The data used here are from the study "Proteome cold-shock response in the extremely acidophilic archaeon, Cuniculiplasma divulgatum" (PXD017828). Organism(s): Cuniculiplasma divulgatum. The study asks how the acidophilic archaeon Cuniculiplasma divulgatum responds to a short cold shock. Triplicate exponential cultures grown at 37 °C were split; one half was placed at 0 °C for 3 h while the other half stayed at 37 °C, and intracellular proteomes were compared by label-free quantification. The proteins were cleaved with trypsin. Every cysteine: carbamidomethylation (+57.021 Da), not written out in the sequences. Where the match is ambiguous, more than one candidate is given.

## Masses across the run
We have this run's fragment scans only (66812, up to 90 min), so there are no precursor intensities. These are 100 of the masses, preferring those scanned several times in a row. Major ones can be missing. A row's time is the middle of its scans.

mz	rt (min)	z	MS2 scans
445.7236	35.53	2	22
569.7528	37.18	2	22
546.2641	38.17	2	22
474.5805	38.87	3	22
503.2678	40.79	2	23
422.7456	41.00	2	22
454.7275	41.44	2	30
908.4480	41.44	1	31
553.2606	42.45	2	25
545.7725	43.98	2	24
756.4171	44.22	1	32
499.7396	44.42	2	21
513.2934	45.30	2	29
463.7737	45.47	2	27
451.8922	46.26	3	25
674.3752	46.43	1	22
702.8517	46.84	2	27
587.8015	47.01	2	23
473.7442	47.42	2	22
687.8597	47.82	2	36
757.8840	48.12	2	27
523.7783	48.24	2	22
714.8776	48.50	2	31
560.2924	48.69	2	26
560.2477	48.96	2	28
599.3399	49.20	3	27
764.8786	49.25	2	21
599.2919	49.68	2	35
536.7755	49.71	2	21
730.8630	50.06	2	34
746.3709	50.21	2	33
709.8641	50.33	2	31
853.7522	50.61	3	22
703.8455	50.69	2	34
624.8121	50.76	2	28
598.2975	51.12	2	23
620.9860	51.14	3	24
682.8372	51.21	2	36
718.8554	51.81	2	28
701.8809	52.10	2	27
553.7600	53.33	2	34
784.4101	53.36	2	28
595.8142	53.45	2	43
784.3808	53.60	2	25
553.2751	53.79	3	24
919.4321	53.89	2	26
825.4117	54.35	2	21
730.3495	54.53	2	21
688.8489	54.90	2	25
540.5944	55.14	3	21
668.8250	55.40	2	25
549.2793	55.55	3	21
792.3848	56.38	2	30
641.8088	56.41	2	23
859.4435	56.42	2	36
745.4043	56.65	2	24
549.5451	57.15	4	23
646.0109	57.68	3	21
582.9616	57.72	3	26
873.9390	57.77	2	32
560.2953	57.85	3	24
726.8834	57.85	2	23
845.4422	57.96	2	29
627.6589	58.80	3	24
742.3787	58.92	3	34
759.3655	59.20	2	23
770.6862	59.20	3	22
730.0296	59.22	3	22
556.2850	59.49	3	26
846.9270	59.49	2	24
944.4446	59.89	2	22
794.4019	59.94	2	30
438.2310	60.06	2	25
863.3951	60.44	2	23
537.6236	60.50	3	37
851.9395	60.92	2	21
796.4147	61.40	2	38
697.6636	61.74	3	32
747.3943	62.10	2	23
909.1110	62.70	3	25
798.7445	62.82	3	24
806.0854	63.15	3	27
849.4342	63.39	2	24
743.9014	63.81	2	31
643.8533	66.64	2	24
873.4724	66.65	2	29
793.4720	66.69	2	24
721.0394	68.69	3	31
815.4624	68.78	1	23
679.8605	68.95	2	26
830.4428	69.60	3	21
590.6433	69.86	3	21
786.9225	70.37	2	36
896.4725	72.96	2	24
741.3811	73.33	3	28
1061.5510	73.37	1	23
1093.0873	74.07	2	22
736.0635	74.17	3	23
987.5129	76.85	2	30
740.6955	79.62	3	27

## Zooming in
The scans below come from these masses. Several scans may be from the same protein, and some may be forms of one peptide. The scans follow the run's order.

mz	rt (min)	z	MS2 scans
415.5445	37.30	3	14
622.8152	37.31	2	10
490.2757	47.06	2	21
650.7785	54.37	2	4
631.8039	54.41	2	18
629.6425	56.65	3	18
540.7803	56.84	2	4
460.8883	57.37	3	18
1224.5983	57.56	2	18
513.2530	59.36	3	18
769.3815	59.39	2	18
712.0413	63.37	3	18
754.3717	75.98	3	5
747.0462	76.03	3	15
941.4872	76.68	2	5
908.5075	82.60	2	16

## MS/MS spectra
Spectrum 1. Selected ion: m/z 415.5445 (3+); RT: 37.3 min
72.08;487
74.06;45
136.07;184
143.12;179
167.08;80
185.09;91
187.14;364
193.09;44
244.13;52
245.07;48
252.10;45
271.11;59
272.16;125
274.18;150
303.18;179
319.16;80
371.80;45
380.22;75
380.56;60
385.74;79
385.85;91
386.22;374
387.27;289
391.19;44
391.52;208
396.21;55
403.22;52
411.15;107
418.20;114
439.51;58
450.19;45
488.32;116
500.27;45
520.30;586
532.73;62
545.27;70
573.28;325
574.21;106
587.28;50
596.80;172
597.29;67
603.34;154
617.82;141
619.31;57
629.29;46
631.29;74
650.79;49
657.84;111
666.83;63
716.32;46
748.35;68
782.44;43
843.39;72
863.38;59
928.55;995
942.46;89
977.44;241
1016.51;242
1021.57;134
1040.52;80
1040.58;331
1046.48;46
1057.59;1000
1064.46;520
Candidates:
1. VEDVDRLDQR (confidence 0.90)
From: Glycogen phosphorylase, muscle form (PYGM, P00489, Oryctolagus cuniculus), a common contaminant
Ion assignments: y2 = 303.18, y3 = 418.20, y9²⁺ = 573.28, b8 = 942.46, y8 = 1016.51

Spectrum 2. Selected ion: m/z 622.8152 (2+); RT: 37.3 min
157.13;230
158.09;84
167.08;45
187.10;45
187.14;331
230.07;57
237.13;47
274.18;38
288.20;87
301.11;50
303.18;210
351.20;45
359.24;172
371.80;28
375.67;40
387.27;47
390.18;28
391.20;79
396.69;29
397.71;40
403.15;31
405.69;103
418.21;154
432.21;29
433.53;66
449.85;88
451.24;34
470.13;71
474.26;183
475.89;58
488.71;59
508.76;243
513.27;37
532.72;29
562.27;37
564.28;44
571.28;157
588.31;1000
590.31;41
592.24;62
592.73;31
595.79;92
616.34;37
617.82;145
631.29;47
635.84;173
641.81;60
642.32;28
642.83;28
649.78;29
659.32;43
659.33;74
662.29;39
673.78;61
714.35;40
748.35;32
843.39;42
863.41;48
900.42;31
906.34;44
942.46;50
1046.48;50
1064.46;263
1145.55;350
The same neutral mass as scan 1, at another charge and at about the same time. Recurring here: that scan's b8, y2 and y3.
Candidates:
1. VEDVDRLDQR (confidence 0.99)
From: Glycogen phosphorylase, muscle form (PYGM, P00489, Oryctolagus cuniculus), a common contaminant
Ion assignments: y2 = 303.18, y3 = 418.21, y7²⁺ = 451.24, y8²⁺ = 508.76, y4-H2O = 513.27, y9-H2O²⁺ = 564.28, b6 = 714.35, b8 = 942.46, y9 = 1145.55

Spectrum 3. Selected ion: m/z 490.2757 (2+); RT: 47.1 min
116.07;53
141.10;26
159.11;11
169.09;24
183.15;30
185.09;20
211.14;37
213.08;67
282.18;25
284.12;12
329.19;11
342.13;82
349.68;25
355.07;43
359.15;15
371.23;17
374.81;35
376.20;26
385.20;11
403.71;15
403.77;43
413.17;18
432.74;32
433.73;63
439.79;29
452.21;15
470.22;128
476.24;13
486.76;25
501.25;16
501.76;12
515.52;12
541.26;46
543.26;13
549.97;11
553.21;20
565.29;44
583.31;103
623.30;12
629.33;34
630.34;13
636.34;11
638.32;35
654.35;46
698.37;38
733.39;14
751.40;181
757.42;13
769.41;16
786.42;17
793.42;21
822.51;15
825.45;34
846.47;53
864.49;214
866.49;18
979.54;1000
Candidates:
1. LPAPDEKIP (confidence 0.98)
From: Glycogen phosphorylase, muscle form (PYGM, P00489, Oryctolagus cuniculus), a common contaminant
Ion assignments: y1 = 116.07, a2 = 183.15, b2 = 211.14, b3 = 282.18, int(APD) = 284.12, int(PDE) = 342.13, y6²⁺ = 349.68, b7²⁺ = 376.20, y7²⁺ = 385.20, int(APDE) = 413.17, b8²⁺ = 432.74, y8²⁺ = 433.73, int(PDEK) = 470.22, b5-H2O = 476.24, y5-H2O = 583.31, b6 = 623.30, y6 = 698.37, b7-H2O = 733.39, b7 = 751.40, y7 = 769.41, b8-H2O = 846.47, b8 = 864.49, precursor = 979.54

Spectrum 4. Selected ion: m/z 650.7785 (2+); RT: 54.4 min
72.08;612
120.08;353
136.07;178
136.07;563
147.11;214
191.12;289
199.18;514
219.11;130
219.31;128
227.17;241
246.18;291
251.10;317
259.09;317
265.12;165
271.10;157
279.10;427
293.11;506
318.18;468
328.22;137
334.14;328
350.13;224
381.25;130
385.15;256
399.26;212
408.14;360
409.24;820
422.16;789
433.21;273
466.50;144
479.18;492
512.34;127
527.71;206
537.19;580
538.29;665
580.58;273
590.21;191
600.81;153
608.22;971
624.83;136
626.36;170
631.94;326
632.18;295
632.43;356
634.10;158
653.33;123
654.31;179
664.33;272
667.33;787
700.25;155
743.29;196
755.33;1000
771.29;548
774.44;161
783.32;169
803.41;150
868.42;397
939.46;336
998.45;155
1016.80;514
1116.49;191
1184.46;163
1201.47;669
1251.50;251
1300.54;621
Candidates:
1. VFADYEEYVK with a calcium ion in place of two protons (+37.947 Da); the site is not settled (confidence 0.90)
From: Glycogen phosphorylase, muscle form (PYGM, P00489, Oryctolagus cuniculus), a common contaminant
Ion assignments: imm. F = 120.08, imm. Y = 136.07, y1 = 147.11, y2 = 246.18, b3 = 318.18, int(FAD) = 334.14, int(ADY) = 350.13, y3 = 409.24, b4 = 433.21, y8²⁺ = 527.71, y4 = 538.29, y9-NH3 = 1184.46, y9 = 1201.47, precursor = 1300.54

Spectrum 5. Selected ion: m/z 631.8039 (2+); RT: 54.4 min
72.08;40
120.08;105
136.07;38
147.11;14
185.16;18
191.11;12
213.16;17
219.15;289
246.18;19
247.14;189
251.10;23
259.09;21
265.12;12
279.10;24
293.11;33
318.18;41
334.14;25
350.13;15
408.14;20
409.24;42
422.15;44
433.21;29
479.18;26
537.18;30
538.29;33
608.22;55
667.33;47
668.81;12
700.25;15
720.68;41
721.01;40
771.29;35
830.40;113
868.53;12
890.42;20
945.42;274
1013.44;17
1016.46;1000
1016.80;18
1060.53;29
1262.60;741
Against scan 4, the neutral mass is about 37.95 Da lighter. Recurring here: scan 4's b3, b4, y2, y3 and y4.
Candidates:
1. VFADYEEYVK (confidence 0.99)
From: Glycogen phosphorylase, muscle form (PYGM, P00489, Oryctolagus cuniculus), a common contaminant
Ion assignments: imm. Y = 136.07, a2 = 219.15, y2 = 246.18, b2 = 247.14, int(EE) = 259.09, int(DY) = 279.10, b3 = 318.18, int(FAD) = 334.14, int(ADY) = 350.13, int(DYE) = 408.14, y3 = 409.24, int(YEE) = 422.15, b4 = 433.21, int(ADYE) = 479.18, int(DYEE) = 537.18, y4 = 538.29, y5 = 667.33, y6 = 830.40, y7 = 945.42, y8 = 1016.46

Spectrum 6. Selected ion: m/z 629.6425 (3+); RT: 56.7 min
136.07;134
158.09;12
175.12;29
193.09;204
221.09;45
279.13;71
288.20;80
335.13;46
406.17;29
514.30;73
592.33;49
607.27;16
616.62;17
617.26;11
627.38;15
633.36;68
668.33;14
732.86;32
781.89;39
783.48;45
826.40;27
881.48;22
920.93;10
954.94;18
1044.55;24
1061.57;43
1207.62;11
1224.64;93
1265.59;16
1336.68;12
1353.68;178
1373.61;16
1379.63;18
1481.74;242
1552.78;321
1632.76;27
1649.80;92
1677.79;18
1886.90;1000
Candidates:
1. GYNAQEYYDRIPELR (confidence 0.99)
From: Glycogen phosphorylase, muscle form (PYGM, P00489, Oryctolagus cuniculus), a common contaminant
Ion assignments: y1-NH3 = 158.09, y1 = 175.12, a2 = 193.09, b2 = 221.09, y2 = 288.20, b3 = 335.13, b4 = 406.17, y4 = 514.30, y5 = 627.38, y10-H2O²⁺ = 668.33, y11-NH3²⁺ = 732.86, y6 = 783.48, y7-NH3 = 881.48, y8-NH3 = 1044.55, y8 = 1061.57, y9-NH3 = 1207.62, y9 = 1224.64, y10-NH3 = 1336.68, y10 = 1353.68, b11 = 1373.61, y11 = 1481.74, y12 = 1552.78, y13-NH3 = 1649.80, precursor = 1886.90

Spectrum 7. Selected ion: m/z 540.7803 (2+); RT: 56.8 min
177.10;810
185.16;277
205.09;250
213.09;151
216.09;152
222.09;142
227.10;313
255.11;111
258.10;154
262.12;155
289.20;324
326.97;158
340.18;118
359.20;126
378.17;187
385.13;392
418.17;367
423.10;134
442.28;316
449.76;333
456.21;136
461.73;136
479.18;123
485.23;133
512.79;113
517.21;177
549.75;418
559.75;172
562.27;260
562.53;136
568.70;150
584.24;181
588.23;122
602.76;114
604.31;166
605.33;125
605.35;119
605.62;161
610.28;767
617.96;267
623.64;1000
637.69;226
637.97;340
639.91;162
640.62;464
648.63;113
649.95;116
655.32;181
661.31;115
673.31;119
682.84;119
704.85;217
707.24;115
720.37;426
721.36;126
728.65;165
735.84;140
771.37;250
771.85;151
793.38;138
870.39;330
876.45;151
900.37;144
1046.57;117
Candidates:
1. GFGVDFVSPR (confidence 0.90)
From: Bifunctional phosphopantothenoylcysteine decarboxylase/phosphopantothenate--cysteine ligase (CSP5_0550, A0A1N5TEL4)
Ion assignments: a2 = 177.10, b2 = 205.09, b3 = 262.12, y3 = 359.20, y5 = 605.35, y6 = 720.37, y8 = 876.45

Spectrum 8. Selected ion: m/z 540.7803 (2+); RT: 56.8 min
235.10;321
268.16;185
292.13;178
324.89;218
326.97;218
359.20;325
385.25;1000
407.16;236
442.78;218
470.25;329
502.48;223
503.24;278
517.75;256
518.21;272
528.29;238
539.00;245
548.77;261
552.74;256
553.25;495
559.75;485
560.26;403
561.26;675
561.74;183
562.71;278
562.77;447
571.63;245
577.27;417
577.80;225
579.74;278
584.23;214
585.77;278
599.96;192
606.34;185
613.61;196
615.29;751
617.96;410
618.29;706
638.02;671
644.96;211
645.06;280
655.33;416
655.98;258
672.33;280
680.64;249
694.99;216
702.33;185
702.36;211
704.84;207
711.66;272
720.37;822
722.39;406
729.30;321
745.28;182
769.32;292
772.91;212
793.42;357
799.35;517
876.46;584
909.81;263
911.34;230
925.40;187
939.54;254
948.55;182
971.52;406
The same precursor as scan 7 and at about the same time. The peaks in common include that scan's y3, y6 and y8.
Candidates:
1. GFGVDFVSPR (confidence 0.90)
From: Bifunctional phosphopantothenoylcysteine decarboxylase/phosphopantothenate--cysteine ligase (CSP5_0550, A0A1N5TEL4)
Ion assignments: y3 = 359.20, y6-H2O = 702.36, y6 = 720.37, y8 = 876.46

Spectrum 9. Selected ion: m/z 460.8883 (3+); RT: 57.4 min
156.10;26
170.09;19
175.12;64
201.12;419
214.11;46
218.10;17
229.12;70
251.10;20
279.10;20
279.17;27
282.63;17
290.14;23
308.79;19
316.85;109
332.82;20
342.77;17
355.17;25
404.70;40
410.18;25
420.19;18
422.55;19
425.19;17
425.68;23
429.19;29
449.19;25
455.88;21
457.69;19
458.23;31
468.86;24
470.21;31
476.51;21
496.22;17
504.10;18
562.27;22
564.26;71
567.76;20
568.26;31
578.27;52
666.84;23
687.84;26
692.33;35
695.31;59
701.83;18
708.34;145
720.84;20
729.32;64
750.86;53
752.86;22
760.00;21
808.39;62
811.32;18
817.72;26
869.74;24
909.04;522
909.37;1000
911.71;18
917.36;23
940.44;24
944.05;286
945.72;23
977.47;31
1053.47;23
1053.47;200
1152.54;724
Candidates:
1. DIVNMLMHHDR (confidence 0.99)
From: Glycogen phosphorylase, muscle form (PYGM, P00489, Oryctolagus cuniculus), a common contaminant
Ion assignments: y1 = 175.12, a2 = 201.12, b2 = 229.12, y4²⁺ = 282.63, y2 = 290.14, y6²⁺ = 404.70, y3-NH3 = 410.18, y10³⁺ = 422.55, y7²⁺ = 470.21, y4 = 564.26, y9-H2O²⁺ = 567.76, y9-NH3²⁺ = 568.26, y5 = 695.31, y6 = 808.39, y8 = 1053.47, y9 = 1152.54

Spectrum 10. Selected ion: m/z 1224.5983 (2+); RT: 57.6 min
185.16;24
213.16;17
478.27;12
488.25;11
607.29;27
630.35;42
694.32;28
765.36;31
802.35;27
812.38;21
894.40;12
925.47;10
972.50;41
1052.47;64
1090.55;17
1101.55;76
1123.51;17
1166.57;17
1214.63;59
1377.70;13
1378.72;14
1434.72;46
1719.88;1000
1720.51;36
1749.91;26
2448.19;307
Candidates:
1. VIPAADLSEQISTAGTEASGTGNMK (confidence 0.90)
From: Glycogen phosphorylase, muscle form (PYGM, P00489, Oryctolagus cuniculus), a common contaminant
Ion assignments: a2 = 185.16, b2 = 213.16, y6 = 607.29, y7 = 694.32, y8 = 765.36, y9 = 894.40, y11 = 1052.47, y12 = 1123.51, y24-NH3²⁺ = 1166.57, b14-H2O = 1378.72, precursor = 2448.19

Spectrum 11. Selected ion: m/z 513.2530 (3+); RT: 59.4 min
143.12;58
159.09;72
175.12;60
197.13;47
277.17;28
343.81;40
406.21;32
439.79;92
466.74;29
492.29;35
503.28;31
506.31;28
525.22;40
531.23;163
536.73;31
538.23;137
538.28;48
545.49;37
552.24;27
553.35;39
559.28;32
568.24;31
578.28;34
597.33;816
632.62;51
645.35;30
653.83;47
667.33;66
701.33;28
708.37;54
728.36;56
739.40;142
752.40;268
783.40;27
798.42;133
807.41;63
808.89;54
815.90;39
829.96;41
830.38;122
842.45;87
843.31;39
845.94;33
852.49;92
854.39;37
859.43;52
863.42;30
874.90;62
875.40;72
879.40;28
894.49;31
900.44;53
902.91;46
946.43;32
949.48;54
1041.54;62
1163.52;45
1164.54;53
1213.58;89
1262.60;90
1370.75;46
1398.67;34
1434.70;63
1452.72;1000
Candidates:
1. FKVFADYEEYVK (confidence 0.90)
From: Glycogen phosphorylase, muscle form (PYGM, P00489, Oryctolagus cuniculus), a common contaminant
Ion assignments: y4 = 538.28, y5 = 667.33, b6 = 708.37, y9 = 1163.52, y10 = 1262.60

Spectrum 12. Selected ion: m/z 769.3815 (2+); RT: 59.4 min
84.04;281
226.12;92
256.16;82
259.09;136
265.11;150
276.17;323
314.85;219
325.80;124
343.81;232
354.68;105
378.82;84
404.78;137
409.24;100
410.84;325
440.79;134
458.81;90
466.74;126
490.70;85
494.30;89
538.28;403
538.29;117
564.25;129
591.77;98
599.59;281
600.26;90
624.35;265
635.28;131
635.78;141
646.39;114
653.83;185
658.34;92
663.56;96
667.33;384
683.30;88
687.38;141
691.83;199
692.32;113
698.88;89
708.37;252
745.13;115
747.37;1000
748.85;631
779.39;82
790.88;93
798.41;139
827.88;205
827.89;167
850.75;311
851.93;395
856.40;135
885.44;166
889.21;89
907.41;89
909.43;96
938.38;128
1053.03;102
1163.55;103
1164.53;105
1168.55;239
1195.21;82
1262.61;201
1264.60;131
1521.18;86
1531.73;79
Same neutral mass as scan 11, in a different charge state and at about the same time. Shared peaks include scan 11's b6, y4, y5, y9 and y10.
Candidates:
1. FKVFADYEEYVK (confidence 0.90)
From: Glycogen phosphorylase, muscle form (PYGM, P00489, Oryctolagus cuniculus), a common contaminant
Ion assignments: b2 = 276.17, b6²⁺ = 354.68, y3 = 409.24, y4 = 538.29, y5 = 667.33, b6 = 708.37, y9 = 1163.55, y10 = 1262.61

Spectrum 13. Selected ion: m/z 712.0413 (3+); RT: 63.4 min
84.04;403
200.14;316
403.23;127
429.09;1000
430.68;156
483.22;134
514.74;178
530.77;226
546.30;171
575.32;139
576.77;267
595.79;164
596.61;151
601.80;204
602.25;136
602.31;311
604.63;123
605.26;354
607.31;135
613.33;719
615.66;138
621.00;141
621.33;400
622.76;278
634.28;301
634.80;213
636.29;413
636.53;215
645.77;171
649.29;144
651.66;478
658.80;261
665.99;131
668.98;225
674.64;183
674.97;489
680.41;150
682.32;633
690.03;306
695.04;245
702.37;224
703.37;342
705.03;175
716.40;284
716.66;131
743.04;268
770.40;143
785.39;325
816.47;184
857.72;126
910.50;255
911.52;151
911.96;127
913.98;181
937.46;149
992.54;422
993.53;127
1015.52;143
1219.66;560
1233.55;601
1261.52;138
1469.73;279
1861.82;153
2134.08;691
Candidates: none found

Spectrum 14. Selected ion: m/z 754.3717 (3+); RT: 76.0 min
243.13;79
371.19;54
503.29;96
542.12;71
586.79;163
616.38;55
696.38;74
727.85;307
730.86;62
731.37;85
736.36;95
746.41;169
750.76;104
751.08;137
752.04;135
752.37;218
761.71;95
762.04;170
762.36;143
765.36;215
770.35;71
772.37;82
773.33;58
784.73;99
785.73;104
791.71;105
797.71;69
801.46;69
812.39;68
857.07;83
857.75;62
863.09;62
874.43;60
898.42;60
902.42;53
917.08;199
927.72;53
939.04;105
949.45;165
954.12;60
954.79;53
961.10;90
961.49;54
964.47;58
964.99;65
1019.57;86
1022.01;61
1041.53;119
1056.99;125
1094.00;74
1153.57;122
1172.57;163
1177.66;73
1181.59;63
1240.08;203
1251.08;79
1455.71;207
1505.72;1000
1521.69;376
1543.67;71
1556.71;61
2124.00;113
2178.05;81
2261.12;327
Candidates:
1. FAGGIADDTASTIFANALGTGIR + a sodium ion in place of a proton (+21.982 Da) (site open) (confidence 0.40)
From: Bifunctional phosphopantothenoylcysteine decarboxylase/phosphopantothenate--cysteine ligase (CSP5_0550, A0A1N5TEL4), if the peptide is right
Ion assignments: y5 = 503.29, y6 = 616.38, y14²⁺ = 696.38, y8 = 801.46, y19²⁺ = 964.99, y10 = 1019.57, y21²⁺ = 1022.01, b16-H2O = 1556.71, precursor = 2261.12

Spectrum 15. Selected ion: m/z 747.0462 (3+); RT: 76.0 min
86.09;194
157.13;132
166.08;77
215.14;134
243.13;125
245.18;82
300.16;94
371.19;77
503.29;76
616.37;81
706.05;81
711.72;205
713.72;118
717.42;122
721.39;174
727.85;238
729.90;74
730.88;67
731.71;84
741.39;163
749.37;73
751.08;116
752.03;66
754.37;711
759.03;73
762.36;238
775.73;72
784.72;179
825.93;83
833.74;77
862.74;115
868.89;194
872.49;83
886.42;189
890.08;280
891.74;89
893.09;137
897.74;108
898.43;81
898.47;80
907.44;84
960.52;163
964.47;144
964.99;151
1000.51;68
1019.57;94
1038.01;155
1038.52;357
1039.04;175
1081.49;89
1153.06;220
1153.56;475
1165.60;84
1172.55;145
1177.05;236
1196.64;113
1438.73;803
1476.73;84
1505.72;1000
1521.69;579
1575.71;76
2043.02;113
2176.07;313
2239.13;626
Candidates:
1. FAGGIADDTASTIFANALGTGIR (confidence 0.60)
From: Bifunctional phosphopantothenoylcysteine decarboxylase/phosphopantothenate--cysteine ligase (CSP5_0550, A0A1N5TEL4), if the peptide is right
Ion assignments: y5 = 503.29, y6 = 616.37, y9 = 872.49, y10 = 1019.57, y22-NH3²⁺ = 1038.01, precursor = 2239.13

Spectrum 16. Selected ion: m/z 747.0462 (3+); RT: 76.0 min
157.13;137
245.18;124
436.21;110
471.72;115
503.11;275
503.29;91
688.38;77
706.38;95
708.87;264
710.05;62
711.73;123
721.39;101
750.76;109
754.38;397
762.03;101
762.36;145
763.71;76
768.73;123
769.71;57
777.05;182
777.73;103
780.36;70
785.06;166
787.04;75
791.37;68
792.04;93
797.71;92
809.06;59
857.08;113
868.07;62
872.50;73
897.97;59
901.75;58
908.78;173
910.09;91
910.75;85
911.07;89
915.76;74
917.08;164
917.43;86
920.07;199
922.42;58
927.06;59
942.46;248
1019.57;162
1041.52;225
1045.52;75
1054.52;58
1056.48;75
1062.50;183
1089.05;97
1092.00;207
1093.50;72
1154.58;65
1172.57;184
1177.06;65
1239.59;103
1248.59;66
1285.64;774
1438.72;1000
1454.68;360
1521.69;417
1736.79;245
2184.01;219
Candidates:
1. FAGGIADDTASTIFANALGTGIR (confidence 0.60)
From: Bifunctional phosphopantothenoylcysteine decarboxylase/phosphopantothenate--cysteine ligase (CSP5_0550, A0A1N5TEL4), if the peptide is right
Ion assignments: y5 = 503.29, y9 = 872.50, y10 = 1019.57

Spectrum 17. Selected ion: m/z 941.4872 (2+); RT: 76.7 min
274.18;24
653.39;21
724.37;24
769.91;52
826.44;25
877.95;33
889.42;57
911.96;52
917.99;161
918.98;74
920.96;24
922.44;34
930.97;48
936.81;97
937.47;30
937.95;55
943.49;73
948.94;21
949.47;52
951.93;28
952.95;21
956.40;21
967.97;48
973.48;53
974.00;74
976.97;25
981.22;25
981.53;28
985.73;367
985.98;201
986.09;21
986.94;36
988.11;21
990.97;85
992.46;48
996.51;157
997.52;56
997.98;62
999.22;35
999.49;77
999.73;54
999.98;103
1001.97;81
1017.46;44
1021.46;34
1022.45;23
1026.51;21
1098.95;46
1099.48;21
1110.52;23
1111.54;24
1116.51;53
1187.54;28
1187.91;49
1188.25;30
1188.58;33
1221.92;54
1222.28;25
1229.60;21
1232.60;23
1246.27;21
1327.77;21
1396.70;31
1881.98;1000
Candidates:
1. TELPVIIFPGSSDMFTK (confidence 0.90)
From: Geranylgeranylglyceryl phosphate synthase (CSP5_1181, A0A1N5V0T5)
Ion assignments: b6 = 653.39, y14²⁺ = 769.91, y15²⁺ = 826.44, y10-NH3 = 1099.48, y10 = 1116.51, y11 = 1229.60, precursor = 1881.98

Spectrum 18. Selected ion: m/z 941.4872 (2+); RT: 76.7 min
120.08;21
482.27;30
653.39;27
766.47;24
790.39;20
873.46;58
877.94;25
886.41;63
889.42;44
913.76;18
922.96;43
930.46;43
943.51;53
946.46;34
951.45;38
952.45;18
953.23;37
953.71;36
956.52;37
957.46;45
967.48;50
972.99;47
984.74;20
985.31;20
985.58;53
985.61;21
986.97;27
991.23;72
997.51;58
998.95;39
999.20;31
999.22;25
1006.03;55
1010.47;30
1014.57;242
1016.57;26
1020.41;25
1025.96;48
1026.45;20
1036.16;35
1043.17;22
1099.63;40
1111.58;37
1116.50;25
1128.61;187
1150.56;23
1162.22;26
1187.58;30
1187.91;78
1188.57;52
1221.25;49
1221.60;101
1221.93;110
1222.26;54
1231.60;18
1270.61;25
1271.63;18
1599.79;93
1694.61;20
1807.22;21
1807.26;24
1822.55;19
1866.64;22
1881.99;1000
Candidates:
1. TELPVIIFPGSSDMFTK (confidence 0.60)
From: Geranylgeranylglyceryl phosphate synthase (CSP5_1181, A0A1N5V0T5), if the peptide is right
Ion assignments: imm. F = 120.08, b6 = 653.39, b7 = 766.47, y10 = 1116.50

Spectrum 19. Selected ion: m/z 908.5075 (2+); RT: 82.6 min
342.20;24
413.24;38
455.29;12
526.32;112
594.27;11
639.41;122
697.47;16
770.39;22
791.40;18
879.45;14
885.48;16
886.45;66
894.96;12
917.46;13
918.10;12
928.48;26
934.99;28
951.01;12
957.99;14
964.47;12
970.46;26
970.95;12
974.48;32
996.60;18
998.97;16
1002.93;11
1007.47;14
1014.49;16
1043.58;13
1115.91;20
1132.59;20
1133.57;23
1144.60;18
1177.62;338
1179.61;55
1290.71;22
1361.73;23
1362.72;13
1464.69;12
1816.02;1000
Candidates:
1. IDLIAIPAALSDFTVEK (confidence 0.90)
From: Bifunctional phosphopantothenoylcysteine decarboxylase/phosphopantothenate--cysteine ligase (CSP5_0550, A0A1N5TEL4)
Ion assignments: b3 = 342.20, int(DLIA) = 413.24, b4 = 455.29, b5 = 526.32, b6 = 639.41, y11 = 1177.62, y12 = 1290.71, y13 = 1361.73, precursor = 1816.02

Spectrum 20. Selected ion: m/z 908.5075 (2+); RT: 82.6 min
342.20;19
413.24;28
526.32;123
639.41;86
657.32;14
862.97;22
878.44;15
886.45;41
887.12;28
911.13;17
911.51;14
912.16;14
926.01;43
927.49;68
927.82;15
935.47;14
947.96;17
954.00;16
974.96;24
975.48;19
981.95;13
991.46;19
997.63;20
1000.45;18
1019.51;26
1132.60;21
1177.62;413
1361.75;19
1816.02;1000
The same precursor as scan 19 and at about the same time. Recurring here: scan 19's b3, b5, b6, y11 and y13.
Candidates:
1. IDLIAIPAALSDFTVEK (confidence 0.90)
From: Bifunctional phosphopantothenoylcysteine decarboxylase/phosphopantothenate--cysteine ligase (CSP5_0550, A0A1N5TEL4)
Ion assignments: b3 = 342.20, b5 = 526.32, b6 = 639.41, y11 = 1177.62, y13 = 1361.75, precursor = 1816.02

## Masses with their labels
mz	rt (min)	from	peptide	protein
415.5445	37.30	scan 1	VEDVDRLDQR	PYGM of Oryctolagus cuniculus, a contaminant
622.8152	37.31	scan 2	VEDVDRLDQR	PYGM of Oryctolagus cuniculus, a contaminant
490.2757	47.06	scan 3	LPAPDEKIP	PYGM of Oryctolagus cuniculus, a contaminant
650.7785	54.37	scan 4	VFADYEEYVK, carrying a calcium ion in place of two protons (+37.947 Da) at an undetermined site	PYGM of Oryctolagus cuniculus, a contaminant
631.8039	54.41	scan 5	VFADYEEYVK	PYGM of Oryctolagus cuniculus, a contaminant
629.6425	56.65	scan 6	GYNAQEYYDRIPELR	PYGM of Oryctolagus cuniculus, a contaminant
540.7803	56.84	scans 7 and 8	GFGVDFVSPR	Bifunctional phosphopantothenoylcysteine decarboxylase/phosphopantothenate--cysteine ligase (A0A1N5TEL4)
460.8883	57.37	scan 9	DIVNMLMHHDR	PYGM of Oryctolagus cuniculus, a contaminant
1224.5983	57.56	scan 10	VIPAADLSEQISTAGTEASGTGNMK	PYGM of Oryctolagus cuniculus, a contaminant
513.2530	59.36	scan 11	FKVFADYEEYVK	PYGM of Oryctolagus cuniculus, a contaminant
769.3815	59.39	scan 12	FKVFADYEEYVK	PYGM of Oryctolagus cuniculus, a contaminant
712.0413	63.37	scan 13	no label	-
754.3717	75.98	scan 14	FAGGIADDTASTIFANALGTGIR plus a sodium ion in place of a proton (+21.982 Da), site not determined (only a guess)	Bifunctional phosphopantothenoylcysteine decarboxylase/phosphopantothenate--cysteine ligase (A0A1N5TEL4), if the peptide is right
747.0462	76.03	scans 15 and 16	FAGGIADDTASTIFANALGTGIR (uncertain)	Bifunctional phosphopantothenoylcysteine decarboxylase/phosphopantothenate--cysteine ligase (A0A1N5TEL4), if the peptide is right
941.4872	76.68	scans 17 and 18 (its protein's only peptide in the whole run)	TELPVIIFPGSSDMFTK	Geranylgeranylglyceryl phosphate synthase (A0A1N5V0T5) (rests on one peptide)
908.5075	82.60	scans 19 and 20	IDLIAIPAALSDFTVEK	Bifunctional phosphopantothenoylcysteine decarboxylase/phosphopantothenate--cysteine ligase (A0A1N5TEL4)

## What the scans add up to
- Scans 1, 2, 3, 4, 5, 6, 9, 10, 11 and 12: 7 peptides of Glycogen phosphorylase, muscle form (PYGM, P00489, Oryctolagus cuniculus), a common contaminant. These scans cover residues 657-681, 716-740, 761-783 and 835-843 of its 843 residues.
- Scans 7, 8, 19 and 20: 2 peptides of Bifunctional phosphopantothenoylcysteine decarboxylase/phosphopantothenate--cysteine ligase (CSP5_0550, A0A1N5TEL4). These scans cover residues 148-157 and 264-280 of its 388 residues. Scans 14, 15 and 16 may belong here too.